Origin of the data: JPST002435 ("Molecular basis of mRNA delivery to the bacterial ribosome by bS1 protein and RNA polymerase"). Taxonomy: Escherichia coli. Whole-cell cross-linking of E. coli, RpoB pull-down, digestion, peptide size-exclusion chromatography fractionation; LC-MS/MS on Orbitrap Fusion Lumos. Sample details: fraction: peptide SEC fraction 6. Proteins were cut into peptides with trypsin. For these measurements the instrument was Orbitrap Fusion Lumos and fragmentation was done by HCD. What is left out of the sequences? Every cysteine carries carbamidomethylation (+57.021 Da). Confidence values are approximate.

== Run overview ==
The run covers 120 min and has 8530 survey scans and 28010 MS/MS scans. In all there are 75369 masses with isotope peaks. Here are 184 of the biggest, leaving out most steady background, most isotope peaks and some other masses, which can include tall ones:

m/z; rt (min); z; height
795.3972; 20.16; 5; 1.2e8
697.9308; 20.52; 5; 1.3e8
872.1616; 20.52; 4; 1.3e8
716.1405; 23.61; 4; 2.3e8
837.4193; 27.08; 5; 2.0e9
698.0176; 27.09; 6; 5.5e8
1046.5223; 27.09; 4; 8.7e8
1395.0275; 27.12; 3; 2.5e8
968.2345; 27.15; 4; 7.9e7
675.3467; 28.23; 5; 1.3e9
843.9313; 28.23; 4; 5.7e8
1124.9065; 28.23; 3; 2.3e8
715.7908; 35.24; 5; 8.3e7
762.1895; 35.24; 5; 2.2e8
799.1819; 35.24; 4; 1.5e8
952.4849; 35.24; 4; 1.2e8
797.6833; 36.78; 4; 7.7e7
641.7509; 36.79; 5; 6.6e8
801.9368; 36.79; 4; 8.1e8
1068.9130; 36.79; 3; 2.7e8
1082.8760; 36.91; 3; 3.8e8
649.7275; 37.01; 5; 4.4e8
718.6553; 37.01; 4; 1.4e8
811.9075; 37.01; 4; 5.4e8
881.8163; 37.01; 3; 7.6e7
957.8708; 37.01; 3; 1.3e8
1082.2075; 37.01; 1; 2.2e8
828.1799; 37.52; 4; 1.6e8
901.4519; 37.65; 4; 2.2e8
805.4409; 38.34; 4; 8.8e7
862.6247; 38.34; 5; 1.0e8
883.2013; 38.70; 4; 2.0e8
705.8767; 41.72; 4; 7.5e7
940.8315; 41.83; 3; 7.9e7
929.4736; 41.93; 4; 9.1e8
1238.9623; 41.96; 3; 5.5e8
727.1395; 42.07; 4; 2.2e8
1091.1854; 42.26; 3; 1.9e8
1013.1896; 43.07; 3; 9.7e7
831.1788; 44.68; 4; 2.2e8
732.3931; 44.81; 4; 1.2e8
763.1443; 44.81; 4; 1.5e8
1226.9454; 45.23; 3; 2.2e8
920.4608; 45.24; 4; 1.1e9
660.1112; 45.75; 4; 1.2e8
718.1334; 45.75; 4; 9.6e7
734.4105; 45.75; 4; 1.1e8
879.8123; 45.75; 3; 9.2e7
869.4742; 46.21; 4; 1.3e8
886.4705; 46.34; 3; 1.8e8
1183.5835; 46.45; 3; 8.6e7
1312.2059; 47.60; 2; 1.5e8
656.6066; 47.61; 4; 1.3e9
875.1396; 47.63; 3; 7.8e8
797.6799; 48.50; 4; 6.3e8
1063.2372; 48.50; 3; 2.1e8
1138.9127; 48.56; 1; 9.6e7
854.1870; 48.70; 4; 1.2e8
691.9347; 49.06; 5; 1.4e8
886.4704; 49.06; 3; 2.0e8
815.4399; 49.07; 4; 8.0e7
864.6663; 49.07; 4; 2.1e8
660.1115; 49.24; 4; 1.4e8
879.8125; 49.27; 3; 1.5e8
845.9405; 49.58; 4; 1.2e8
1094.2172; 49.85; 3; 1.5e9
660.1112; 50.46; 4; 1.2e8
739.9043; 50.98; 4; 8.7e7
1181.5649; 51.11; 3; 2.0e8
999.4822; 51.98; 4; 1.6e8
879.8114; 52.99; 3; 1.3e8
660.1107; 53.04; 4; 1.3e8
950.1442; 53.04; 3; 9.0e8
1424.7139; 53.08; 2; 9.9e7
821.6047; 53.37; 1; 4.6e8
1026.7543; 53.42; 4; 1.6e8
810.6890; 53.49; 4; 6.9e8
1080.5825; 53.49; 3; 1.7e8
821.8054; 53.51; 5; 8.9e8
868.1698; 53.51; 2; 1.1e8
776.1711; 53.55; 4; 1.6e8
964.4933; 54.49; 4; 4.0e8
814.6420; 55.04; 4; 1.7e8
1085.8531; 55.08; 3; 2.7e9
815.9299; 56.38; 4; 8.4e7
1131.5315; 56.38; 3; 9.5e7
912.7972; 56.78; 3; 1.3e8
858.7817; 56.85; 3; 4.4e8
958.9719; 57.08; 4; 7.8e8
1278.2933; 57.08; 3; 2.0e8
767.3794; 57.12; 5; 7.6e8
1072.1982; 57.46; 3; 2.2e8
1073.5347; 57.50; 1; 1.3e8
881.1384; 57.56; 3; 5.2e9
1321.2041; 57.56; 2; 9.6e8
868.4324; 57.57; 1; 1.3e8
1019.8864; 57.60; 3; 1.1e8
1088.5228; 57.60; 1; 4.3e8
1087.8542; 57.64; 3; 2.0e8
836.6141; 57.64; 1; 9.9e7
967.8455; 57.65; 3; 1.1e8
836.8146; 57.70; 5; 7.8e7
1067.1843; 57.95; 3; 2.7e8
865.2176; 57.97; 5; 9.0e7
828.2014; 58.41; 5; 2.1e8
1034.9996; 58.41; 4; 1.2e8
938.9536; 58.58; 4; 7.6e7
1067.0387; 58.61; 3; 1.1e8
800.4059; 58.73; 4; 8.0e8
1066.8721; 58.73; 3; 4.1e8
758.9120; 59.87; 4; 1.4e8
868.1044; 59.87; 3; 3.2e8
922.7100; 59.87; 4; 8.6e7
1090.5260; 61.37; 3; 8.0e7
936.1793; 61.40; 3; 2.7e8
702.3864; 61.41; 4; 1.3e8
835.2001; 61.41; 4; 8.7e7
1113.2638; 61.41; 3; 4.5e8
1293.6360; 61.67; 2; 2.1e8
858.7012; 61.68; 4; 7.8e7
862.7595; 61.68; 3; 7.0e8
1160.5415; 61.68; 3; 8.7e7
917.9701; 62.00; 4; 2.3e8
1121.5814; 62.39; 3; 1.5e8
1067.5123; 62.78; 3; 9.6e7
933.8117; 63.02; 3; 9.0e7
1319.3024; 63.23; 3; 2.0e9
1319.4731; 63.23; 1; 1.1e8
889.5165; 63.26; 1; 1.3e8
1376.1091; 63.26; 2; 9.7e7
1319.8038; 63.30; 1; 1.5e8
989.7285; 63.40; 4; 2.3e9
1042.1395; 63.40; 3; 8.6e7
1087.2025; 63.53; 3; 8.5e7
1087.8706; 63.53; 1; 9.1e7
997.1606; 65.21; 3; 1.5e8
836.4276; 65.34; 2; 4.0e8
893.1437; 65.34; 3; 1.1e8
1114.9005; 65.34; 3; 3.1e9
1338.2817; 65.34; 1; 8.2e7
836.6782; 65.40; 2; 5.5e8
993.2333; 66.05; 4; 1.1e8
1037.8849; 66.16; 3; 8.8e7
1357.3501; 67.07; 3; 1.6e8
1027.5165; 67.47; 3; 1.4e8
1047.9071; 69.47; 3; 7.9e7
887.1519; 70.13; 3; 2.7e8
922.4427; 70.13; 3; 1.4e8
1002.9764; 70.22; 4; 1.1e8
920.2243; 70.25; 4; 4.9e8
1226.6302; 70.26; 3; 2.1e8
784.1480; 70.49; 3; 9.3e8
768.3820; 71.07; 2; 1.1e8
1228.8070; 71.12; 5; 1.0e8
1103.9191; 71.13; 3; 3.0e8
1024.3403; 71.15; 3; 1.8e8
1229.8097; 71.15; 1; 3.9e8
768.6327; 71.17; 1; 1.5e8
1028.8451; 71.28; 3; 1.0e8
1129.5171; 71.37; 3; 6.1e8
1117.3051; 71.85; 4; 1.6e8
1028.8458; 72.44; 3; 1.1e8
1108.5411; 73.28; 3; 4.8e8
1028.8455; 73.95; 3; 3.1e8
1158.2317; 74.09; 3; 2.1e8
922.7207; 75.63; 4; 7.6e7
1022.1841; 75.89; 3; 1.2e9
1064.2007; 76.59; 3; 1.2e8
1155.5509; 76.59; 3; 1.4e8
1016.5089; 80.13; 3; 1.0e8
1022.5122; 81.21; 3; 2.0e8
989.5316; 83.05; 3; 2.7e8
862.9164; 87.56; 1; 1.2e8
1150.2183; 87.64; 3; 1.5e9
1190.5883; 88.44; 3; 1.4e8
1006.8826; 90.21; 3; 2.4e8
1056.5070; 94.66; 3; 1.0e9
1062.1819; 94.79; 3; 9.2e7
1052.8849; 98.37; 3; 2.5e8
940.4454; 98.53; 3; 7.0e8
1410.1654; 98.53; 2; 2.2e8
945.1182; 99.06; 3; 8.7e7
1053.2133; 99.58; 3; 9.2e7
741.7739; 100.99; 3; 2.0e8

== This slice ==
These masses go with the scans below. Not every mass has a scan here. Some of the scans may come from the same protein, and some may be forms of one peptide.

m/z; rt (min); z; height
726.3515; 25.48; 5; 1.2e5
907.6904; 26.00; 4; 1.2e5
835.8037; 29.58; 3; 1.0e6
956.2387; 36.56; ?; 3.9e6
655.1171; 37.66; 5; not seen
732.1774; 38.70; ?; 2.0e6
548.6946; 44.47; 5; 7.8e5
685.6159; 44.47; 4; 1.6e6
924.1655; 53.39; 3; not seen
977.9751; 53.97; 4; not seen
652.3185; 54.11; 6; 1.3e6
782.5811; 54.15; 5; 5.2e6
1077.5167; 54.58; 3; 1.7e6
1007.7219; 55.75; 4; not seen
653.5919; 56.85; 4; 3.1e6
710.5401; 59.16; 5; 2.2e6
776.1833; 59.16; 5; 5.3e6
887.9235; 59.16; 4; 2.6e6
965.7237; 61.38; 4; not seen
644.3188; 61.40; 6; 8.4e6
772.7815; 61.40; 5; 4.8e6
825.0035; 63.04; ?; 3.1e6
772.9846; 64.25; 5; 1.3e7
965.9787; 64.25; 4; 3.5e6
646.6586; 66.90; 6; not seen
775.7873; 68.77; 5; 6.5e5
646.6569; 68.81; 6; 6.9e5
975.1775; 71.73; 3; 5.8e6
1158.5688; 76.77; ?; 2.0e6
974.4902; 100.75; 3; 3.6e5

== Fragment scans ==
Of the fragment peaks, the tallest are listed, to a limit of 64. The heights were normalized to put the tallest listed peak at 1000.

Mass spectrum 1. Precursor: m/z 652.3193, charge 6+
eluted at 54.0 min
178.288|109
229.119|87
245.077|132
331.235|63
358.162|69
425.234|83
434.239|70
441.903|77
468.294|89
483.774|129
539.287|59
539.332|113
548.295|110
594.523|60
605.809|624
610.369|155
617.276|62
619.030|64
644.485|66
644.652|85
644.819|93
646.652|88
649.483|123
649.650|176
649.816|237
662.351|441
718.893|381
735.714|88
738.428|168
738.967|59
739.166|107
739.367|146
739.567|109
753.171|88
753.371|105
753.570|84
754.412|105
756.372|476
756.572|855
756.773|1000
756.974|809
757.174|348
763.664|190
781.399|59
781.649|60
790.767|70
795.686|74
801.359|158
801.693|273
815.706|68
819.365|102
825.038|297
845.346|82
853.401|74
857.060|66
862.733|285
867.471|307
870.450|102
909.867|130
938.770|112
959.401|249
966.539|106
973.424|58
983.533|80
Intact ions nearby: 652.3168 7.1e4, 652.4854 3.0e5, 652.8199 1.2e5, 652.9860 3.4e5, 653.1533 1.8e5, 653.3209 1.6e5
What each peak is:
331.235,y(3) +ALK
468.294,y(4) +H
539.332,y(5) +A
610.369,y(6) +A
738.428,y(7) +Q
867.471,y(8) +E
434.239,y(8)^2
966.539,y(9) +V
483.774,y(9)^2
548.295,y(10)^2 +E
605.809,y(11)^2 +D
662.351,y(12)^2 +L
441.903,y(12)^3
718.893,y(13)^2 +L
754.412,y(14)^2 +A
845.346,b(14)^2
909.867,b(15)^2 +E
959.401,b(16)^2 +V
763.664,b(19)^3 +KEN
801.359,b(20)^3 +L
825.038,b(21)^3 +A
862.733,b(22)^3 +L
938.770,b(24)^3 +LD
425.234,y(8)-18^2
539.287,y(10)-18^2
649.483,prec-17^6
229.119,EV internal
245.077,DE internal
358.162,EEV internal
649.650,prec-17^6 iso1
649.816,prec-17^6 iso2
801.693,b(20)^3 iso1
Rank 1: MSM(+15.99)GHEVVGHW(+31.99)FNEEVKENLALLDEVEQAAHALK (confidence 0.20); M(+15.99)SMGHEVVGHW(+31.99)FNEEVKENLALLDEVEQAAHALK (confidence 0.10)
The doubt is over which residue is modified.

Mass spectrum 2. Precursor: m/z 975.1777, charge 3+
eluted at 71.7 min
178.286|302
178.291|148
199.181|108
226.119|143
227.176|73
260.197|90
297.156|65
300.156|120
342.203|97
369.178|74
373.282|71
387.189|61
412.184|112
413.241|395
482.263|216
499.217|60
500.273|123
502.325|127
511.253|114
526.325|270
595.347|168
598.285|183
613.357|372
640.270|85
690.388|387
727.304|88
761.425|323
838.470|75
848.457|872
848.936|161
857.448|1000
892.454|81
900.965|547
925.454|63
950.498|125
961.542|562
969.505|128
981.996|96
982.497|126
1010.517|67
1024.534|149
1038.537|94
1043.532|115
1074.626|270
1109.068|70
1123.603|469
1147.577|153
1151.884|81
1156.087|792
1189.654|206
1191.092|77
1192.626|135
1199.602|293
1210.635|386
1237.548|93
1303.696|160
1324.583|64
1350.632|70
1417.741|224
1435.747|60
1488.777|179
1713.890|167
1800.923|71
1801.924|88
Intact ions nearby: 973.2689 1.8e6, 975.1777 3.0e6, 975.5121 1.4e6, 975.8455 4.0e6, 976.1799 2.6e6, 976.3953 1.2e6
What each peak is:
260.197,y(2) +LK
373.282,y(3) +L
502.325,y(4) +E
690.388,y(6) +GM
761.425,y(7) +A
848.457,y(8) +S
961.542,y(9) +L
1074.626,y(10) +L
1189.654,y(11) +D
1303.696,y(12) +N
1417.741,y(13) +N
1488.777,y(14) +A
1713.890,y(16) +PQ
857.448,y(16)^2
1800.923,y(17) +S
900.965,y(17)^2
950.498,y(18)^2 +V
1043.532,y(20)^2 +GE
1156.087,y(22)^2 +PQ
1199.602,y(23)^2 +S
227.176,b(2) +II
342.203,b(3) +D
413.241,b(4) +A
526.325,b(5) +L
613.357,b(6) +S
838.470,b(8) +PQ
1024.534,b(10) +GE
1123.603,b(11) +V
1210.635,b(12) +S
1435.747,b(14) +PQ
848.936,y(16)-17^2
892.454,y(17)-17^2
1147.577,y(22)-17^2
1191.092,y(23)-17^2
595.347,b(6)-18
1192.626,b(12)-18
199.181,a(2)
969.505,prec-17^3
226.119,PQ internal
297.156,PQA internal
300.156,IDA internal
387.189,DALS internal
412.184,PQGE internal
511.253,PQGEV internal
598.285,PQGEVS internal
640.270,PQANND internal
1801.924,y(17) iso1
Rank 1: IIDALSPQGEVSPQANNDLLSAGMELLK (confidence 0.99)

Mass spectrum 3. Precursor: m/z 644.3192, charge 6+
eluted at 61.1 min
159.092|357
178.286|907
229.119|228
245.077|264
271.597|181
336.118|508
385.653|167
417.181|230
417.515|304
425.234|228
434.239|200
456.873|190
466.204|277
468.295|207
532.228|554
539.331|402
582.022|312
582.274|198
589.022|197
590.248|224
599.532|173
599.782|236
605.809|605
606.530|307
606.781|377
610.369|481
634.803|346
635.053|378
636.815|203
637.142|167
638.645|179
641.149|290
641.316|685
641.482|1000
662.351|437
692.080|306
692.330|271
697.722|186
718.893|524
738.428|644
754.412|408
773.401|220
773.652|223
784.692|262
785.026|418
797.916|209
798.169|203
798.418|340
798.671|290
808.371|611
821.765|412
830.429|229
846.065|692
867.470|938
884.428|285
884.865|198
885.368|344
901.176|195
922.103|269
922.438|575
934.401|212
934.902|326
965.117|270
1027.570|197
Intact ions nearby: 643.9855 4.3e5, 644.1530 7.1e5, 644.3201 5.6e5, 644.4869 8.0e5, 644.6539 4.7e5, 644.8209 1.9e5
What each peak is:
468.295,y(4)
539.331,y(5) +A
610.369,y(6) +A
738.428,y(7) +Q
867.470,y(8) +E
434.239,y(8)^2
605.809,y(11)^2 +DEV
662.351,y(12)^2 +L
718.893,y(13)^2 +L
754.412,y(14)^2 +A
697.722,y(19)^3
821.765,y(22)^3 +NEE
884.428,b(23)^3
425.234,y(8)-18^2
641.316,prec-18^6
641.482,prec-17^6
159.092,imm(W)
Rank 1: MSMGHEVVGHWFNEEVKENLALLDEVEQAAHALK (confidence 0.90)

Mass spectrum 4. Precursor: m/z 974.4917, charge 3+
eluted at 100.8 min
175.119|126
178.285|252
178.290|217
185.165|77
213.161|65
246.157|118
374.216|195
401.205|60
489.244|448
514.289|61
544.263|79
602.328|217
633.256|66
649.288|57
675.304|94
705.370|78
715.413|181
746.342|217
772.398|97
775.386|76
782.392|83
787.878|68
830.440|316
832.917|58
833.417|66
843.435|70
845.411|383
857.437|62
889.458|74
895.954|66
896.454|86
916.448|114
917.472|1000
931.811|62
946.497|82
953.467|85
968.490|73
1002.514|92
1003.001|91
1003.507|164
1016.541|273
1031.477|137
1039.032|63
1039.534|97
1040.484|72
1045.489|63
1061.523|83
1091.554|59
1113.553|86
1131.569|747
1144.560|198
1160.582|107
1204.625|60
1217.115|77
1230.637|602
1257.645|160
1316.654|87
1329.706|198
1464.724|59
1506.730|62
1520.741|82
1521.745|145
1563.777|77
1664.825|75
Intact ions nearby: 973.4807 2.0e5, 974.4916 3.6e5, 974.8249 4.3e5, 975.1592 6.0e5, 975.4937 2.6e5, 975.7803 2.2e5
What each peak is:
175.119,y(1) +R
246.157,y(2) +A
374.216,y(3) +Q
489.244,y(4) +D
602.328,y(5) +L
715.413,y(6) +L
830.440,y(7) +D
917.472,y(8) +S
1016.541,y(9) +V
1131.569,y(10) +D
1230.637,y(11) +V
1329.706,y(12) +V
1563.777,y(14) +SM(+15.99)
782.392,y(14)^2
1664.825,y(15) +T
832.917,y(15)^2
889.458,y(16)^2 +L
1003.507,y(18)^2 +DI
1039.032,y(19)^2 +A
213.161,b(2) +VL
544.263,b(5) +DDT
675.304,b(6) +M
746.342,b(7) +A
845.411,b(8) +V
916.448,b(9) +A
1031.477,b(10) +D
1144.560,b(11) +I
1257.645,b(12) +L
1113.553,y(10)-18
185.165,a(2)
968.490,prec-18^3
401.205,VDVS internal
833.417,y(15)^2 iso1
1039.534,y(19)^2 iso1
Rank 1: VLDDTMAVADILTSM(+15.99)VVDVSDLLDQAR (confidence 0.99)

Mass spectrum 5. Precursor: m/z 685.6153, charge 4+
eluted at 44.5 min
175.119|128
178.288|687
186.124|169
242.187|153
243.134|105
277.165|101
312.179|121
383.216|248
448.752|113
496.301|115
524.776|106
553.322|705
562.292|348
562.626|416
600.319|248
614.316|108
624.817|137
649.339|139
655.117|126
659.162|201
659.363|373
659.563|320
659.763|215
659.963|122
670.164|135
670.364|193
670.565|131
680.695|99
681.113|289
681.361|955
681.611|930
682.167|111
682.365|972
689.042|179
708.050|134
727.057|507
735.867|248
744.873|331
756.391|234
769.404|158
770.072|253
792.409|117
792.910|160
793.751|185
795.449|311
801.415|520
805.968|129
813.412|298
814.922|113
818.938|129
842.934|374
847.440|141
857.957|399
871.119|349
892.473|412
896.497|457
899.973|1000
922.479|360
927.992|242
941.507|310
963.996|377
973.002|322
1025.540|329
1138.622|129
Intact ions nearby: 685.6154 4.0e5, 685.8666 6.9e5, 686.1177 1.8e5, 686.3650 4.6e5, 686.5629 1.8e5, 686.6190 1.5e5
What each peak is:
175.119,y(1) +R
312.179,y(2) +H
383.216,y(3) +A
496.301,y(4) +L
553.322,y(5) +G
277.165,y(5)^2
682.365,y(6) +E
795.449,y(7) +L
896.497,y(8) +T
448.752,y(8)^2
1025.540,y(9) +E
1138.622,y(10) +L
899.973,y(16)^2
600.319,y(16)^3
847.440,y(24)^3
871.119,y(25)^3 +A
614.316,b(6)
756.391,b(8) +AA
813.412,b(9) +G
941.507,b(10) +K
744.873,b(15)^2
801.415,b(16)^2 +L
857.957,b(17)^2 +L
922.479,b(18)^2 +E
973.002,b(19)^2 +T
769.404,y(14)-17^2
842.934,y(15)-17^2
735.867,b(15)-18^2
792.409,b(16)-18^2
963.996,b(19)-18^2
681.113,prec-18^4
681.361,prec-17^4
186.124,GK internal
243.134,LE internal
681.611,prec-17^4 iso1
792.910,b(16)-18^2 iso1
Rank 1: KAIDDAAAGKPFDTSLLETLEGLAHR (confidence 0.99)

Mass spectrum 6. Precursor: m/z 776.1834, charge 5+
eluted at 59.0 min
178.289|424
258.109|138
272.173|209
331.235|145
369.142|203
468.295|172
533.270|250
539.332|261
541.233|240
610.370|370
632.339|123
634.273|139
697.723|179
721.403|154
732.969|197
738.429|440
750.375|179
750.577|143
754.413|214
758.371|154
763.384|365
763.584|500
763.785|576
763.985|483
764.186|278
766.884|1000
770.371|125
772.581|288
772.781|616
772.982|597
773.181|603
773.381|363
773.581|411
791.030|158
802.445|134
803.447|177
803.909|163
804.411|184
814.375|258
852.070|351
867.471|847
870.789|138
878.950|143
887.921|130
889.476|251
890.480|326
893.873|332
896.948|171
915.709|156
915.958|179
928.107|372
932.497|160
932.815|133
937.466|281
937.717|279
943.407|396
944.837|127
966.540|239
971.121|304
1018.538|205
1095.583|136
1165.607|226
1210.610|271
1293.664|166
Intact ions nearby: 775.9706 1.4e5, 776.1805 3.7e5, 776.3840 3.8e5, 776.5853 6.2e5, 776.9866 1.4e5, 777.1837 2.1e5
Relative to scan 3, the neutral mass is about 16.01 Da heavier. The peaks in common include scan 3's y(4), y(5), y(6), y(7), y(8), y(14)^2 and y(19)^3.
What each peak is:
331.235,y(3) +ALK
468.295,y(4) +H
539.332,y(5) +A
610.370,y(6) +A
738.429,y(7) +Q
867.471,y(8) +E
966.540,y(9) +V
1095.583,y(10) +E
1210.610,y(11) +D
754.413,y(14)^2 +ALL
932.497,y(17)^2 +ENL
697.723,y(19)^3 +VK
870.789,y(23)^3
932.815,y(24)^3 +W
541.233,b(10)^2
634.273,b(11)^2 +W
893.873,b(15)^2
943.407,b(16)^2 +V
814.375,b(21)^3
852.070,b(22)^3 +L
928.107,b(24)^3 +LD
971.121,b(25)^3 +E
721.403,y(7)-17
802.445,y(15)-17^2
763.384,prec-64^5
772.581,prec-18^5
772.781,prec-17^5
258.109,EQ internal
763.584,prec-64^5 iso1
763.785,prec-64^5 iso2
763.985,prec-64^5 iso3
772.982,prec-17^5 iso1
773.181,prec-17^5 iso2
773.381,prec-17^5 iso3
Rank 1: MSM(+15.99)GHEVVGHWFNEEVKENLALLDEVEQAAHALK (confidence 0.50); M(+15.99)SMGHEVVGHWFNEEVKENLALLDEVEQAAHALK (confidence 0.45)
The doubt is over which residue is modified.

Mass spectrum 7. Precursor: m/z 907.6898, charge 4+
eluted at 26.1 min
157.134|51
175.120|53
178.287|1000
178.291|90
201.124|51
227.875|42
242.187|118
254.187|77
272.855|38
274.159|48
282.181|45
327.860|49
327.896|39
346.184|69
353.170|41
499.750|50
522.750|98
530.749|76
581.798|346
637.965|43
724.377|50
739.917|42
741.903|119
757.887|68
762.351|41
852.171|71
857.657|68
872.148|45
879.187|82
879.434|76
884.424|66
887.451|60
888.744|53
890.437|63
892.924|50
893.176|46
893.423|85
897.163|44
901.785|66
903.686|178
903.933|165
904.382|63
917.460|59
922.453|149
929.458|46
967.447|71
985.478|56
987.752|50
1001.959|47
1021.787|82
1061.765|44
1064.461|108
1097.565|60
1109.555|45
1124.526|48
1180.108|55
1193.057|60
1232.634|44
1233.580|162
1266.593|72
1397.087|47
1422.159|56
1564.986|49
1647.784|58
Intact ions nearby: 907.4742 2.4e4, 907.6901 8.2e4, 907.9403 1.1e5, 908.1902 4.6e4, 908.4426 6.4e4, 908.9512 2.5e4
What each peak is:
175.120,y(1) +R
581.798,y(9)^2
922.453,y(15)^2
499.750,b(9)^2
1097.565,b(10) +V
1647.784,b(15)
892.924,b(16)^2 +H
1233.580,b(22)^2
201.124,a(2)
893.423,b(16)^2 iso1
Rank 1: DLVGERDNVVFSCGVHPLNQNDPYDVEDLRR (confidence 0.60)

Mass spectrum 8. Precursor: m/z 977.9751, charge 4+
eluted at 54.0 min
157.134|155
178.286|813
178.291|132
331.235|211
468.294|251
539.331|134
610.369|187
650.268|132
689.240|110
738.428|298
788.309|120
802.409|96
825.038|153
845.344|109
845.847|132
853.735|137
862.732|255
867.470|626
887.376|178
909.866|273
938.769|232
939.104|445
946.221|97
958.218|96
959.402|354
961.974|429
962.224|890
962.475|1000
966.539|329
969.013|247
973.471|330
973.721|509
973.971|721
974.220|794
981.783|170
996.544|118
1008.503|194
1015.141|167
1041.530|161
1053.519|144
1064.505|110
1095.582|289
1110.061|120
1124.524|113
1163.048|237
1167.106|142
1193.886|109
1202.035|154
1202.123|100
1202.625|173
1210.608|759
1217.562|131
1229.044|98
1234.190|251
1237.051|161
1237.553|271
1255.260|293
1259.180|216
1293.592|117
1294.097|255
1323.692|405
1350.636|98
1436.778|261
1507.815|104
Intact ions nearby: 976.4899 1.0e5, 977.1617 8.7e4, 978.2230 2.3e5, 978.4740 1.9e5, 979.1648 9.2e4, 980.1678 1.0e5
What each peak is:
331.235,y(3) +ALK
468.294,y(4) +H
539.331,y(5) +A
610.369,y(6) +A
738.428,y(7) +Q
867.470,y(8) +E
966.539,y(9) +V
1095.582,y(10) +E
1210.608,y(11) +D
1323.692,y(12) +L
1436.778,y(13) +L
1507.815,y(14) +A
996.544,y(18)^2
689.240,b(6)
788.309,b(7) +V
887.376,b(8) +V
650.268,b(11)^2 +GHW(+31.99)
845.344,b(14)^2 +FNE
909.866,b(15)^2 +E
959.402,b(16)^2 +V
1237.051,b(21)^2
825.038,b(21)^3
1293.592,b(22)^2 +L
862.732,b(22)^3
938.769,b(24)^3 +LD
981.783,b(25)^3 +E
961.974,prec-64^4
973.471,prec-18^4
973.721,prec-17^4
845.847,b(14)^2 iso1
939.104,b(24)^3 iso1
962.224,prec-64^4 iso1
962.475,prec-64^4 iso2
973.971,prec-17^4 iso1
974.220,prec-17^4 iso2
1237.553,b(21)^2 iso1
1294.097,b(22)^2 iso1
Rank 1: MSM(+15.99)GHEVVGHW(+31.99)FNEEVKENLALLDEVEQAAHALK (confidence 0.45); M(+15.99)SMGHEVVGHW(+31.99)FNEEVKENLALLDEVEQAAHALK (confidence 0.40)
The doubt is over which residue is modified.

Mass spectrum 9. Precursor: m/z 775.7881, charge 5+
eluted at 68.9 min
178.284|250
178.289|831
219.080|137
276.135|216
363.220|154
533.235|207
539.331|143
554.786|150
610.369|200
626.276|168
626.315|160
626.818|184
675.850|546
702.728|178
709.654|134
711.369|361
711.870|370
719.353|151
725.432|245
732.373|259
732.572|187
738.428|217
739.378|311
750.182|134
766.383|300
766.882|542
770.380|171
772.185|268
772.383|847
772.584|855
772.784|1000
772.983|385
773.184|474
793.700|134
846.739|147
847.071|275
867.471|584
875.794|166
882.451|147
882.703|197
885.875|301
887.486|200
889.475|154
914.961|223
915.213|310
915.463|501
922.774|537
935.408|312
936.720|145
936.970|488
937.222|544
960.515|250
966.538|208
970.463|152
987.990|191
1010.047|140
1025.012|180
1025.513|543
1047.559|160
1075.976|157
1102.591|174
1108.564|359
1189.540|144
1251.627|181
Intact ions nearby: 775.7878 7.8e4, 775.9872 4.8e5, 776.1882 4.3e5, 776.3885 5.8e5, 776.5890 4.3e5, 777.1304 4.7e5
What each peak is: no ion series assigned
Rank 1: not identified

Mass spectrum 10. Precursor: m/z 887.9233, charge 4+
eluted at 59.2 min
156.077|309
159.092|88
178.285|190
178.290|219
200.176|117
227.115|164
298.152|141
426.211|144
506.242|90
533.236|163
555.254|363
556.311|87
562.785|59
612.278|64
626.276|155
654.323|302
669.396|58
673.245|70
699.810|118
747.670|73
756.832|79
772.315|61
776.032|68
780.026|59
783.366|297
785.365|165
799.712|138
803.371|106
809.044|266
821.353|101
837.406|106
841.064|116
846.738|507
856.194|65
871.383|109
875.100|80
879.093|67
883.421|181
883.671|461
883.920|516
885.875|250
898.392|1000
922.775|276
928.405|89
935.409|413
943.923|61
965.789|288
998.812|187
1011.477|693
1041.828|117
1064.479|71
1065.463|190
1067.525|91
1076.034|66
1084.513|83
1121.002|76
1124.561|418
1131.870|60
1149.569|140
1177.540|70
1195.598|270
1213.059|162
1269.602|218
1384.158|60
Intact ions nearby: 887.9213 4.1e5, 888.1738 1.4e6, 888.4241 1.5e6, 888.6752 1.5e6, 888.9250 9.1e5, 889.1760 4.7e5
Compared with scan 3, the neutral mass is about 312.21 Da lighter. Moved by the same mass, divided by the ion's charge: scan 3's y(7) to 426.211 (y(4) here), y(8) to 555.254 (y(5) here), y(12)^2 to 506.242 (y(9)^2 here), y(13)^2 to 562.785 (y(10)^2 here).
What each peak is:
156.077,y(1) +H
227.115,y(2) +A
298.152,y(3) +A
426.211,y(4) +Q
555.254,y(5) +E
654.323,y(6) +V
783.366,y(7) +E
898.392,y(8) +D
1011.477,y(9) +L
506.242,y(9)^2
1124.561,y(10) +L
562.785,y(10)^2
1195.598,y(11) +A
1076.034,y(19)^2
1149.569,y(20)^2 +F
673.245,b(6)
772.315,b(7) +V
871.383,b(8) +V
928.405,b(9) +G
1065.463,b(10) +H
533.236,b(10)^2
626.276,b(11)^2 +W
699.810,b(12)^2 +F
756.832,b(13)^2 +N
821.353,b(14)^2 +E
885.875,b(15)^2 +E
935.409,b(16)^2 +V
1121.002,b(19)^2 +KEN
747.670,b(19)^3
1177.540,b(20)^2 +L
785.365,b(20)^3
1213.059,b(21)^2 +A
809.044,b(21)^3
1269.602,b(22)^2 +L
846.738,b(22)^3
922.775,b(24)^3 +LD
965.789,b(25)^3 +E
998.812,b(26)^3 +V
1041.828,b(27)^3 +E
1084.513,b(28)^3 +Q
1131.870,b(30)^3 +AA
1067.525,y(19)-17^2
883.421,prec-18^4
883.671,prec-17^4
159.092,imm(W)
883.920,prec-17^4 iso1
Rank 1: MSMGHEVVGHWFNEEVKENLALLDEVEQAAH (confidence 0.99)

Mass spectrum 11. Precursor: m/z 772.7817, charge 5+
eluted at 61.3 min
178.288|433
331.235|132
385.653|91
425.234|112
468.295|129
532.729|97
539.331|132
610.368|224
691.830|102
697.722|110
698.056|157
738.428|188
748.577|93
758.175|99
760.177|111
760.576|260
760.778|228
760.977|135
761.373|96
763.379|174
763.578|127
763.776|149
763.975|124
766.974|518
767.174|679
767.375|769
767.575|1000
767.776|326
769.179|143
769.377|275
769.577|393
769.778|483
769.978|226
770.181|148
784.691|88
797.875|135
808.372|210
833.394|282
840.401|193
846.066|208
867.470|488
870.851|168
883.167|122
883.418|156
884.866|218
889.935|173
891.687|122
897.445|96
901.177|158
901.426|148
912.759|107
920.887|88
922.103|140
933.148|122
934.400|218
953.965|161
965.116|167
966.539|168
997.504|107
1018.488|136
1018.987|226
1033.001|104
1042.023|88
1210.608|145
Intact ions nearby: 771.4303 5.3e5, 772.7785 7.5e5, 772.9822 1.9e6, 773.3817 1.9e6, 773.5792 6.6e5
What each peak is:
331.235,y(3) +ALK
468.295,y(4) +H
539.331,y(5) +A
610.368,y(6) +A
738.428,y(7) +Q
867.470,y(8) +E
966.539,y(9) +V
1210.608,y(11) +DE
697.722,y(19)^3
425.234,y(8)-18^2
385.653,b(7)-18^2
769.179,prec-18^5
769.377,prec-17^5
698.056,y(19)^3 iso1
769.577,prec-17^5 iso1
769.778,prec-17^5 iso2
769.978,prec-17^5 iso3
Rank 1: MSM(+15.99)GHEVVGHWFN(-17.03)EEVKENLALLDEVEQAAHALK (confidence 0.15); M(+15.99)SMGHEVVGHWFNEEVKEN(-17.03)LALLDEVEQAAHALK (confidence 0.10); M(+15.99)SMGHEVVGHWFN(-17.03)EEVKENLALLDEVEQAAHALK (confidence 0.10)
The doubt is over which residue is modified.

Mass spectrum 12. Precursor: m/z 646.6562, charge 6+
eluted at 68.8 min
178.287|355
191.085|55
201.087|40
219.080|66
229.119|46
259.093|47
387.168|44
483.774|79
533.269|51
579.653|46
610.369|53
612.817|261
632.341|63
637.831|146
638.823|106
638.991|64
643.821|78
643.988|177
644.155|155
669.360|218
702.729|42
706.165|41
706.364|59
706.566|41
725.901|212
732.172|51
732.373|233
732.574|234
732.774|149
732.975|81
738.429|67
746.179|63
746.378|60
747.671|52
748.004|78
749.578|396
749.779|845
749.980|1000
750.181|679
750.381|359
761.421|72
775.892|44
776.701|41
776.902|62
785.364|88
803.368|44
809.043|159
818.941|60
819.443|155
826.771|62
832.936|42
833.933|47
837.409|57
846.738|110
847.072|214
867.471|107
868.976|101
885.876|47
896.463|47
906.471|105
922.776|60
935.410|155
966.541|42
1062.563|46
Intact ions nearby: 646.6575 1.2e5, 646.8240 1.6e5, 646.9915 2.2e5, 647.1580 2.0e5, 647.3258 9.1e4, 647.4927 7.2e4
What each peak is:
610.369,y(6)
738.429,y(7) +Q
867.471,y(8) +E
966.541,y(9) +V
483.774,y(9)^2
612.817,y(11)^2 +DE(+14.02)
669.360,y(12)^2 +L
725.901,y(13)^2 +L
761.421,y(14)^2 +A
219.080,b(2) +MS
885.876,b(15)^2
935.410,b(16)^2 +V
747.671,b(19)^3 +KEN
785.364,b(20)^3 +L
809.043,b(21)^3 +A
846.738,b(22)^3 +L
922.776,b(24)^3 +LD
191.085,a(2)
643.821,prec-17^6
643.988,prec-17^6 iso1
644.155,prec-17^6 iso2
748.004,b(19)^3 iso1
847.072,b(22)^3 iso1
Rank 1: MSMGHEVVGHWFNEEVKENLALLDE(+14.02)VEQAAHALK (confidence 0.30); MSMGHEVVGHWFNEEVKENLALLD(+14.02)EVEQAAHALK (confidence 0.10)
The doubt is over which residue is modified.

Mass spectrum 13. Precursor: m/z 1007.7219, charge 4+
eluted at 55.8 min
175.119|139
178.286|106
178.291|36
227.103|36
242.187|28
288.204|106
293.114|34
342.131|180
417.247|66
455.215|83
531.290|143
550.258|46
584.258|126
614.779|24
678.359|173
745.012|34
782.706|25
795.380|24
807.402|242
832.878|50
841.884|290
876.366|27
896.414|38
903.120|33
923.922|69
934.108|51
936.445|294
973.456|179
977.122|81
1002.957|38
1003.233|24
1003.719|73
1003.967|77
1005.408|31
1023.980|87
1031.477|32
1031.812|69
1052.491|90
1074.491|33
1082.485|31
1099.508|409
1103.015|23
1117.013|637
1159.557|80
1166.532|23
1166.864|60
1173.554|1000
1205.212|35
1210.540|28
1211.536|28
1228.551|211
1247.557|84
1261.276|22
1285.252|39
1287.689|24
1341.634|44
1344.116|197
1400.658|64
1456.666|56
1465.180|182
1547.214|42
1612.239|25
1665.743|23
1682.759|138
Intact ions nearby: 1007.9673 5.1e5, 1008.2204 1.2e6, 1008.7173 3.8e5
What each peak is:
175.119,y(1) +R
288.204,y(2) +I
417.247,y(3) +E
531.290,y(4) +N
678.359,y(5) +F
807.402,y(6) +E
936.445,y(7) +E
1099.508,y(8) +Y
550.258,y(8)^2
1228.551,y(9) +E
614.779,y(9)^2
1341.634,y(10) +L
1456.666,y(11) +D
1682.759,y(13) +PE
841.884,y(13)^2
923.922,b(15)^2
973.456,b(16)^2 +V
1023.980,b(17)^2 +T
1052.491,b(18)^2 +G
1117.013,b(19)^2 +E
745.012,b(19)^3
1173.554,b(20)^2 +L
782.706,b(20)^3
1344.116,b(23)^2 +PED
896.414,b(23)^3
1400.658,b(24)^2 +L
934.108,b(24)^3
1465.180,b(25)^2 +E
977.122,b(25)^3
1031.477,b(26)^3 +Y
1074.491,b(27)^3 +E
1166.532,b(29)^3 +EF
1247.557,b(31)^3 +NE
1285.252,b(32)^3 +I
1082.485,y(8)-17
1210.540,y(9)-18
1211.536,y(9)-17
1665.743,y(13)-17
832.878,y(13)-18^2
227.103,PE internal
293.114,EY internal
342.131,PED internal
455.215,LPED internal
584.258,PEDLE internal
1031.812,b(26)^3 iso1
1166.864,b(29)^3 iso1
Rank 1: LLDMRDEEMALRDEEVTGELPEDLEYEEFNEIR (confidence 0.99)

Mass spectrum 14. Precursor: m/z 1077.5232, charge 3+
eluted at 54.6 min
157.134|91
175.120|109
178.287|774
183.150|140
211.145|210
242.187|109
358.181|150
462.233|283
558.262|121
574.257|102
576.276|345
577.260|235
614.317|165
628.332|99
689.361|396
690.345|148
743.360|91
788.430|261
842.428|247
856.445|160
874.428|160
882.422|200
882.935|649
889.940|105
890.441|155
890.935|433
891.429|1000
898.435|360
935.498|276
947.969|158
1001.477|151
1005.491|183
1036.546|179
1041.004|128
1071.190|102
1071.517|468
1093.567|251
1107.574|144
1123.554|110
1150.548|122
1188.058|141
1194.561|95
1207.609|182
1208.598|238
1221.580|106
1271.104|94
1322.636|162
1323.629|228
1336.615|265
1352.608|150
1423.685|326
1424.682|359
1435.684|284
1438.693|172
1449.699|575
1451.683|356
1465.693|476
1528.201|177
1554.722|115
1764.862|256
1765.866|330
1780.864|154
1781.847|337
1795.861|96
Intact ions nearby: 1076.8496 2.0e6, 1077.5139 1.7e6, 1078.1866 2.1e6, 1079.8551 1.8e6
What each peak is:
175.120,y(1) +R
462.233,y(4) +GTE
576.276,y(5) +N
689.361,y(6) +I
788.430,y(7) +V
935.498,y(8) +F
1036.546,y(9) +T
1093.567,y(10) +G
1207.609,y(11) +N
1322.636,y(12) +D
1423.685,y(13) +T
1554.722,y(14) +M
1795.861,y(16) +QL
898.435,y(16)^2
1001.477,y(26)^3
614.317,b(5)
743.360,b(6) +E
842.428,b(7) +V
1005.491,b(8) +Y
1435.684,b(12)
558.262,y(5)-18
1071.517,prec-18^3
1323.629,y(12) iso1
1424.682,y(13) iso1
Rank 1: DIKEQEVYMGEIQLMTDNGTFVINGTER (confidence 0.75)

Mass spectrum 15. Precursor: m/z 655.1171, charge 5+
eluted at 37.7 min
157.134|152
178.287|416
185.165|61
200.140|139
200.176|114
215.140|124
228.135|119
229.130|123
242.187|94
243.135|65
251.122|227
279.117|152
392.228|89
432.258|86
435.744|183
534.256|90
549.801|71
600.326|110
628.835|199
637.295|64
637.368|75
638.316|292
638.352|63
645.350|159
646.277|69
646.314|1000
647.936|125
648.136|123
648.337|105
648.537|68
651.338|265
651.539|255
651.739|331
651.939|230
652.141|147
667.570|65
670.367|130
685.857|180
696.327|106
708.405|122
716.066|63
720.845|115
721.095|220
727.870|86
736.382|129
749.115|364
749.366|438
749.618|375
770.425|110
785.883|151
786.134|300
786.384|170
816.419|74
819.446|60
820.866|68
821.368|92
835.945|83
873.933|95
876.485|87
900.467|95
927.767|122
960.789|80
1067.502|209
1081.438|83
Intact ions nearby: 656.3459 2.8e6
What each peak is:
670.367,y(12)^2
816.419,y(14)^2 +YE
873.933,y(15)^2 +D
927.767,y(24)^3
960.789,y(25)^3 +V
279.117,b(2) +MF
820.866,b(14)^2
200.140,y(2)-18
251.122,a(2)
821.368,b(14)^2 iso1
Rank 1: MFLVDSHCHLDGLDYESLHKDVDDVLAK (confidence 0.60)

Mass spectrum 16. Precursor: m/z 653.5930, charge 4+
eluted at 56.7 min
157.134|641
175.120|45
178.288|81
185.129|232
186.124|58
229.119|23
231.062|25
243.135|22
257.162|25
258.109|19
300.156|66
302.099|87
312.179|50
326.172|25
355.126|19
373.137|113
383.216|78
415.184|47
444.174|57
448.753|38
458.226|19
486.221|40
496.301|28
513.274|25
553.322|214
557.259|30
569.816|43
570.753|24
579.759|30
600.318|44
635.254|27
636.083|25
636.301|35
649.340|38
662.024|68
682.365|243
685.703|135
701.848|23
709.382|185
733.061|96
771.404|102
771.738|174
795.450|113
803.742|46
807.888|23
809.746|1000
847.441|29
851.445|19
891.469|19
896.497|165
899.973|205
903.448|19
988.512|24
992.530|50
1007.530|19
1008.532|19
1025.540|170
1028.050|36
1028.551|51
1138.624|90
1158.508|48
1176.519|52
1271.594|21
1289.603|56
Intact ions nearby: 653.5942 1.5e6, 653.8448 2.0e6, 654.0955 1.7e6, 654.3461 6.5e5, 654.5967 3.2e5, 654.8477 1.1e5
Compared with scan 5, this peptide measures about 128.09 Da lighter. Shared peaks include scan 5's y(7), y(8), y(8)^2, y(9), y(10), y(16)^2, y(16)^3 and y(24)^3. Shifted by that mass: scan 5's b(6) to 486.221 (b(5) here).
What each peak is:
175.120,y(1) +R
312.179,y(2) +H
383.216,y(3) +A
496.301,y(4) +L
553.322,y(5) +G
682.365,y(6) +E
795.450,y(7) +L
896.497,y(8) +T
448.753,y(8)^2
1025.540,y(9) +E
513.274,y(9)^2
1138.624,y(10) +L
569.816,y(10)^2
851.445,y(15)^2
899.973,y(16)^2 +P
600.318,y(16)^3
992.530,y(18)^2 +GK
662.024,y(18)^3
1028.050,y(19)^2 +A
685.703,y(19)^3
709.382,y(20)^3 +A
733.061,y(21)^3 +A
771.404,y(22)^3 +D
809.746,y(23)^3 +D
847.441,y(24)^3 +I
185.129,b(2) +AI
300.156,b(3) +D
415.184,b(4) +D
486.221,b(5) +A
557.259,b(6) +A
1007.530,y(9)-18
891.469,y(16)-17^2
157.134,a(2)
458.226,a(5)
649.340,prec-17^4
186.124,GK internal
229.119,ID internal
231.062,DD internal
243.135,LE internal
257.162,AGK internal
258.109,DAA internal
302.099,DDA internal
373.137,DDAA internal
771.738,y(22)^3 iso1
1008.532,y(9)-18 iso1
1028.551,y(19)^2 iso1
Rank 1: AIDDAAAGKPFDTSLLETLEGLAHR (confidence 0.99)

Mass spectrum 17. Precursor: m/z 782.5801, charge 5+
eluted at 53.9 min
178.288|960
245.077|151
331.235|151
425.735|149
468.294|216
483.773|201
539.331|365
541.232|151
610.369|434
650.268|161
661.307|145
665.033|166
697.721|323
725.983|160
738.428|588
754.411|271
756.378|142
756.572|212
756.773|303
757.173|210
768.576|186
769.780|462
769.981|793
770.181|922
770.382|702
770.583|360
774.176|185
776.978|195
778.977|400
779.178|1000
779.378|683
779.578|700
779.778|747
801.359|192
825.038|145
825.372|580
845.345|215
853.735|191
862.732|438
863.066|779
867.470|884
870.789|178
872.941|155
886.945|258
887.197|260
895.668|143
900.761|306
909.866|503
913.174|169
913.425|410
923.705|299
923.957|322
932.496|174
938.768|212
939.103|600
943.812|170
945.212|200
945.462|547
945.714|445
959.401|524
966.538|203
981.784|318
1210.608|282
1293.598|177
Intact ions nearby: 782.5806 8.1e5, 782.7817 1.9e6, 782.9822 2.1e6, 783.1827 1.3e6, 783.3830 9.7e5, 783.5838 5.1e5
What each peak is:
331.235,y(3) +ALK
468.294,y(4) +H
539.331,y(5) +A
610.369,y(6) +A
738.428,y(7) +Q
867.470,y(8) +E
966.538,y(9) +V
483.773,y(9)^2
1210.608,y(11) +DE
754.411,y(14)^2 +ALL
932.496,y(17)^2 +ENL
697.721,y(19)^3 +VK
870.789,y(23)^3
541.232,b(10)^2
650.268,b(11)^2 +W(+31.99)
845.345,b(14)^2 +FNE
909.866,b(15)^2 +E
959.401,b(16)^2 +V
801.359,b(20)^3
825.038,b(21)^3 +A
1293.598,b(22)^2 +L
862.732,b(22)^3
938.768,b(24)^3 +LD
981.784,b(25)^3 +E
769.780,prec-64^5
778.977,prec-18^5
779.178,prec-17^5
769.981,prec-64^5 iso1
770.181,prec-64^5 iso2
770.382,prec-64^5 iso3
779.378,prec-17^5 iso1
779.578,prec-17^5 iso2
779.778,prec-17^5 iso3
863.066,b(22)^3 iso1
939.103,b(24)^3 iso1
Rank 1: MSM(+15.99)GHEVVGHW(+31.99)FNEEVKENLALLDEVEQAAHALK (confidence 0.45); M(+15.99)SMGHEVVGHW(+31.99)FNEEVKENLALLDEVEQAAHALK (confidence 0.40)
The doubt is over which residue is modified.

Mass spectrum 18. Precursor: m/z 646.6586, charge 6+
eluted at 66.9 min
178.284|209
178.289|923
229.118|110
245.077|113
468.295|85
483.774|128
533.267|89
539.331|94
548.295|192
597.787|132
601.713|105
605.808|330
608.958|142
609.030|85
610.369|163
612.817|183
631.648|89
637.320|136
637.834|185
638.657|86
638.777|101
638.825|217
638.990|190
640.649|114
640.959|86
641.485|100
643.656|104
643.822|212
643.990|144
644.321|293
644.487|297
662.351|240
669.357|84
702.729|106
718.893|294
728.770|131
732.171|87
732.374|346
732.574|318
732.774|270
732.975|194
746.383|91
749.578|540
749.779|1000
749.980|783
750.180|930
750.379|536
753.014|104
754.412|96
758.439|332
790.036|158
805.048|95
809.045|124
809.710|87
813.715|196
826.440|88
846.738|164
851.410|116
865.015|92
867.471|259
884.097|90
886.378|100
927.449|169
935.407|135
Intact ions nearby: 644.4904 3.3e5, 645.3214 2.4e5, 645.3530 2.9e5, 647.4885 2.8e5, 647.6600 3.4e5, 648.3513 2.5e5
What each peak is: no ion series assigned
Rank 1: no reliable match

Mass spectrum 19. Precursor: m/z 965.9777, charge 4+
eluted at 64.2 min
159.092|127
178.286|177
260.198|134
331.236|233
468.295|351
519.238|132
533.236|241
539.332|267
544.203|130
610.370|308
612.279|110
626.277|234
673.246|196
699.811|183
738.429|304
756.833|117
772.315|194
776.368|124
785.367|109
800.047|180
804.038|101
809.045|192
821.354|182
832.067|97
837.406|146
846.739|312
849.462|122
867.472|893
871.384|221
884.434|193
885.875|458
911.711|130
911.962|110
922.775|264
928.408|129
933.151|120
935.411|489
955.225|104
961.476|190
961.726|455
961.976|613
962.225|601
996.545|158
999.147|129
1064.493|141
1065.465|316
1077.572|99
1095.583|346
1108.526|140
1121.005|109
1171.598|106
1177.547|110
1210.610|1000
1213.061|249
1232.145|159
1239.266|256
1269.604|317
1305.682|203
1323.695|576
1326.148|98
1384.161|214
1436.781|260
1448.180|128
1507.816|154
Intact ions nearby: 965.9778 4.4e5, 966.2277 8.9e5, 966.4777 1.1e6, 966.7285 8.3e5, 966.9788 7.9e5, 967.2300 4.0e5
The same neutral mass as scan 3, in a different charge state, but 3 min later. Recurring here: that scan's b(23)^3, y(4), y(5), y(6), y(7) and y(8).
What each peak is:
260.198,y(2) +LK
331.236,y(3) +A
468.295,y(4) +H
539.332,y(5) +A
610.370,y(6) +A
738.429,y(7) +Q
867.472,y(8) +E
1095.583,y(10) +EV
1210.610,y(11) +D
1323.695,y(12) +L
1436.781,y(13) +L
1507.816,y(14) +A
996.545,y(18)^2
1232.145,y(22)^2
1305.682,y(23)^2 +F
544.203,b(5)
673.246,b(6) +E
772.315,b(7) +V
871.384,b(8) +V
928.408,b(9) +G
1065.465,b(10) +H
533.236,b(10)^2
626.277,b(11)^2 +W
699.811,b(12)^2 +F
756.833,b(13)^2 +N
821.354,b(14)^2 +E
885.875,b(15)^2 +E
935.411,b(16)^2 +V
1121.005,b(19)^2 +KEN
1177.547,b(20)^2 +L
785.367,b(20)^3
1213.061,b(21)^2 +A
809.045,b(21)^3
1269.604,b(22)^2 +L
846.739,b(22)^3
1326.148,b(23)^2 +L
884.434,b(23)^3
922.775,b(24)^3 +D
1448.180,b(25)^2 +E
849.462,y(8)-18
1077.572,y(10)-18
961.476,prec-18^4
961.726,prec-17^4
159.092,imm(W)
961.976,prec-17^4 iso1
962.225,prec-17^4 iso2
Rank 1: MSMGHEVVGHWFNEEVKENLALLDEVEQAAHALK (confidence 0.99)

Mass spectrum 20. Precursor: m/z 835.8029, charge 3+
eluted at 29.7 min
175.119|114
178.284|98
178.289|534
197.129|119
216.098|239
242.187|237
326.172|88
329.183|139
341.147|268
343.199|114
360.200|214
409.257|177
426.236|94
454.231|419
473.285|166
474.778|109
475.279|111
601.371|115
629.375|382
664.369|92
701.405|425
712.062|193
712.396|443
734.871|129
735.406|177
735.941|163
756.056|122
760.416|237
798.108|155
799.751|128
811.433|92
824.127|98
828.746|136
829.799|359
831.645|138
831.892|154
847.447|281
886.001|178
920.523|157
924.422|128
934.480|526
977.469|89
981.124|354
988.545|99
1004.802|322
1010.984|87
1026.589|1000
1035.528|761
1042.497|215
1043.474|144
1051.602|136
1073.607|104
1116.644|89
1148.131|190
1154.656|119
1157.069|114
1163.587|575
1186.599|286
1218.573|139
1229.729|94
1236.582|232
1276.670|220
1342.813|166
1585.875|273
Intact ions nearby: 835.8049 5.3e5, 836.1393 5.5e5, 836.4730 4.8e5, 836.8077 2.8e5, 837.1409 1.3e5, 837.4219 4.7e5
What each peak is:
175.119,y(1) +R
360.200,y(4) +GGA
473.285,y(5) +I
629.375,y(7) +GV
760.416,y(8) +M
847.447,y(9) +S
934.480,y(10) +S
1035.528,y(11) +T
1163.587,y(12) +Q
1276.670,y(13) +I
1585.875,y(16) +PVL
886.001,y(18)^2 +GK
1026.589,y(21)^2 +PLA
1148.131,y(23)^2 +DQ
798.108,y(24)^3 +P
326.172,b(3) +LPD
454.231,b(4) +Q
664.369,b(6) +PL
735.406,b(7) +A
920.523,b(9) +GK
1116.644,b(11) +PV
1229.729,b(12) +L
1342.813,b(13) +I
735.941,b(14)^2 +Q
1073.607,b(21)^2
426.236,a(4)
829.799,prec-18^3
197.129,PV internal
341.147,PDQ internal
343.199,IQT internal
Rank 1: LPDQPLAGKPVLIQTSSMGVIGGAR (confidence 0.99)

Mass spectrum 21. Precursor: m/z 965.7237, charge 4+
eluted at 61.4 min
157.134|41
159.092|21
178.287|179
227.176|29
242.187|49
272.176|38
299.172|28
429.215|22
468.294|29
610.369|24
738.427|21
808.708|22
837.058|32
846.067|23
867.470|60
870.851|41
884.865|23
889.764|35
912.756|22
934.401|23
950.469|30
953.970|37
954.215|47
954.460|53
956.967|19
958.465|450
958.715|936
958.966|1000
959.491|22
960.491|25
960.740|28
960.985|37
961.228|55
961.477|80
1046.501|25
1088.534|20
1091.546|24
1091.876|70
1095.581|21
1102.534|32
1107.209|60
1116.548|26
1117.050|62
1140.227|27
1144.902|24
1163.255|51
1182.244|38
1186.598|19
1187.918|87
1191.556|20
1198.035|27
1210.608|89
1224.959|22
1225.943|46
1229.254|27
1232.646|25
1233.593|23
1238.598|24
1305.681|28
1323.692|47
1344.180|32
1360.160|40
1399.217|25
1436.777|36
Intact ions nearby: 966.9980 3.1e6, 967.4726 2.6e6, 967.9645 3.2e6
What each peak is:
468.294,y(4)
610.369,y(6) +AA
738.427,y(7) +Q
867.470,y(8) +E
1095.581,y(10) +EV
1210.608,y(11) +D
1323.692,y(12) +L
1436.777,y(13) +L
242.187,y(2)-18
1305.681,y(12)-18
884.865,b(15)-18^2
934.401,b(16)-18^2
159.092,imm(W)
Rank 1: M(+15.99)SMGHEVVGHWFNEEVKEN(-17.03)LALLDEVEQAAHALK (confidence 0.10); M(+15.99)SMGHEVVGHWFN(-17.03)EEVKENLALLDEVEQAAHALK (confidence 0.10); MSM(+15.99)GHEVVGHWFN(-17.03)EEVKENLALLDEVEQAAHALK (confidence 0.10)
The doubt is over which residue is modified.

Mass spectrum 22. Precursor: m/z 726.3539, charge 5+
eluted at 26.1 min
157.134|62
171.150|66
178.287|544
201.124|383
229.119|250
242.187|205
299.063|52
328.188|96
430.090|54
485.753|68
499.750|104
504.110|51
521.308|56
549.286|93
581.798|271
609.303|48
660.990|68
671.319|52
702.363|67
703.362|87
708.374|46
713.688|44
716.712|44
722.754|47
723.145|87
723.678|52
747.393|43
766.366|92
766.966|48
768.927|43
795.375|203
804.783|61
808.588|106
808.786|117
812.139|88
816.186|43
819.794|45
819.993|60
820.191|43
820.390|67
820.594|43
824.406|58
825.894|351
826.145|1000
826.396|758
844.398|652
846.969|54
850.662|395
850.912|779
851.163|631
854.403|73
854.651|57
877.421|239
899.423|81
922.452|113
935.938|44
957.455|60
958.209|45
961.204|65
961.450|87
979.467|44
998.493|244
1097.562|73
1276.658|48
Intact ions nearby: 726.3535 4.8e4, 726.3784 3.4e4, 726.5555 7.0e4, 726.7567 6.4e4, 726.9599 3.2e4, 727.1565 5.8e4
What each peak is:
581.798,y(9)^2
922.452,y(15)^2
660.990,y(16)^3 +H
766.366,y(19)^3 +CGV
795.375,y(20)^3 +S
844.398,y(21)^3 +F
877.421,y(22)^3 +V
229.119,b(2) +DL
328.188,b(3) +V
899.423,b(8)
998.493,b(9) +V
499.750,b(9)^2
1097.562,b(10) +V
549.286,b(10)^2
201.124,a(2)
722.754,prec-18^5
Rank 1: DLVGERDNVVFSCGVHPLNQNDPYDVEDLRR (confidence 0.90)

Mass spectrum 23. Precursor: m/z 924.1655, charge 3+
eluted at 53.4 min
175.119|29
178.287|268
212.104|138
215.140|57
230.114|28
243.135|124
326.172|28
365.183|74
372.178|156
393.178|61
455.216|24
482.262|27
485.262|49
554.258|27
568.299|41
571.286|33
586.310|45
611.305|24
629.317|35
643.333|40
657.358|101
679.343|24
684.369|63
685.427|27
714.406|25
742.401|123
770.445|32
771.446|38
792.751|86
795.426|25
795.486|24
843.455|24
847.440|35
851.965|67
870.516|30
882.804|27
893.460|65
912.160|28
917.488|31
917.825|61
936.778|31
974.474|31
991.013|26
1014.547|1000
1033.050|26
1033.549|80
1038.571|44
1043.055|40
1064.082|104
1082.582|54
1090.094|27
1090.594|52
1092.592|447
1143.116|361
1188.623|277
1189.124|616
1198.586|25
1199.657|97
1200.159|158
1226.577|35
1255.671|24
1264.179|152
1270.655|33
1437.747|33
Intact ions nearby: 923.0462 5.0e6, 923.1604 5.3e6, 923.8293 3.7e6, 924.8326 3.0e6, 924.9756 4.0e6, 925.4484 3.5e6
What each peak is:
175.119,y(1) +R
795.426,y(14)^2
851.965,y(15)^2 +I
1014.547,y(18)^2 +PID
1064.082,y(19)^2 +V
1092.592,y(20)^2 +G
1143.116,y(21)^2 +T
1199.657,y(22)^2 +L
1264.179,y(23)^2 +E
243.135,b(2) +IE
372.178,b(3) +E
485.262,b(4) +L
586.310,b(5) +T
643.333,b(6) +G
742.401,b(7) +V
1270.655,y(11)-18
843.455,y(15)-17^2
1255.671,y(23)-17^2
568.299,b(5)-18
215.140,a(2)
714.406,a(7)
917.825,prec-18^3
326.172,PID internal
1200.159,y(22)^2 iso1
Rank 1: IEELTGVPIDIISTGPDRTETMILR as its M+1 isotope (confidence 0.90)

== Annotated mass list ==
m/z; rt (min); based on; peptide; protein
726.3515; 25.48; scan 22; DLVGERDNVVFSCGVHPLNQNDPYDVEDLRR; ycfH
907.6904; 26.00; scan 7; DLVGERDNVVFSCGVHPLNQNDPYDVEDLRR (uncertain); ycfH, if the peptide is right
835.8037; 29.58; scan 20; LPDQPLAGKPVLIQTSSMGVIGGAR; chrR
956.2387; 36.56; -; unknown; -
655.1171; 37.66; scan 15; MFLVDSHCHLDGLDYESLHKDVDDVLAK (uncertain); ycfH, if the peptide is right
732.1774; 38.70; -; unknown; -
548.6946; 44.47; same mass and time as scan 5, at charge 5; KAIDDAAAGKPFDTSLLETLEGLAHR; trhP
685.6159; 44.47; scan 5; KAIDDAAAGKPFDTSLLETLEGLAHR; trhP
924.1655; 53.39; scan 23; IEELTGVPIDIISTGPDRTETMILR as its M+1 isotope; purA
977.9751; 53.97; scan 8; MSM(+15.99)GHEVVGHW(+31.99)FNEEVKENLALLDEVEQAAHALK (site uncertain); yacL
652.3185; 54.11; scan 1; MSM(+15.99)GHEVVGHW(+31.99)FNEEVKENLALLDEVEQAAHALK (only a guess); yacL, if the peptide is right
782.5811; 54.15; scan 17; MSM(+15.99)GHEVVGHW(+31.99)FNEEVKENLALLDEVEQAAHALK (site uncertain); yacL
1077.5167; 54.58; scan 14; DIKEQEVYMGEIQLMTDNGTFVINGTER (uncertain); -
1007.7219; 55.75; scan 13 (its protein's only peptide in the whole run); LLDMRDEEMALRDEEVTGELPEDLEYEEFNEIR; mukF (rests on one peptide)
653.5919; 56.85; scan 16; AIDDAAAGKPFDTSLLETLEGLAHR; trhP
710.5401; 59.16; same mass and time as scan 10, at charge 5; MSMGHEVVGHWFNEEVKENLALLDEVEQAAH; yacL
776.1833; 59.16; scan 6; MSM(+15.99)GHEVVGHWFNEEVKENLALLDEVEQAAHALK (site uncertain); yacL
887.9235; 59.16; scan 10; MSMGHEVVGHWFNEEVKENLALLDEVEQAAH; yacL
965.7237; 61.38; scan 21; M(+15.99)SMGHEVVGHWFNEEVKEN(-17.03)LALLDEVEQAAHALK (only a guess); yacL, if the peptide is right
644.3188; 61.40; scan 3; MSMGHEVVGHWFNEEVKENLALLDEVEQAAHALK; yacL
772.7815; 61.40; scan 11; MSM(+15.99)GHEVVGHWFN(-17.03)EEVKENLALLDEVEQAAHALK (only a guess); yacL, if the peptide is right
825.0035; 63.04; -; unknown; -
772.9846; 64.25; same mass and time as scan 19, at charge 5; MSMGHEVVGHWFNEEVKENLALLDEVEQAAHALK; yacL
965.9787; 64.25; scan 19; MSMGHEVVGHWFNEEVKENLALLDEVEQAAHALK; yacL
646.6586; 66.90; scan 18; unknown; -
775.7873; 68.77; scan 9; unknown; -
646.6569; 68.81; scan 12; MSMGHEVVGHWFNEEVKENLALLDE(+14.02)VEQAAHALK (only a guess); yacL, if the peptide is right
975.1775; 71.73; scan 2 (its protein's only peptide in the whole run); IIDALSPQGEVSPQANNDLLSAGMELLK; yidB (rests on one peptide)
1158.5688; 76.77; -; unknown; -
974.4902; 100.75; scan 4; VLDDTMAVADILTSM(+15.99)VVDVSDLLDQAR; purA

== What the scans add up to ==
- Scans 3, 6, 8, 10, 17 and 19: 2 peptides of UPF0231 protein YacL (yacL, P0A8E6). These scans cover residues 17-50 of its 120 residues. Scans 1, 11, 12 and 21 may belong here too.
- Scans 4 and 23: 2 peptides of Adenylosuccinate synthetase (purA, P0A7D6). These scans cover residues 187-213 and 403-427 of its 432 residues.
- Scans 5 and 16: 2 peptides of tRNA hydroxylation protein P (trhP, P76403). These scans cover residues 307-332 of its 453 residues.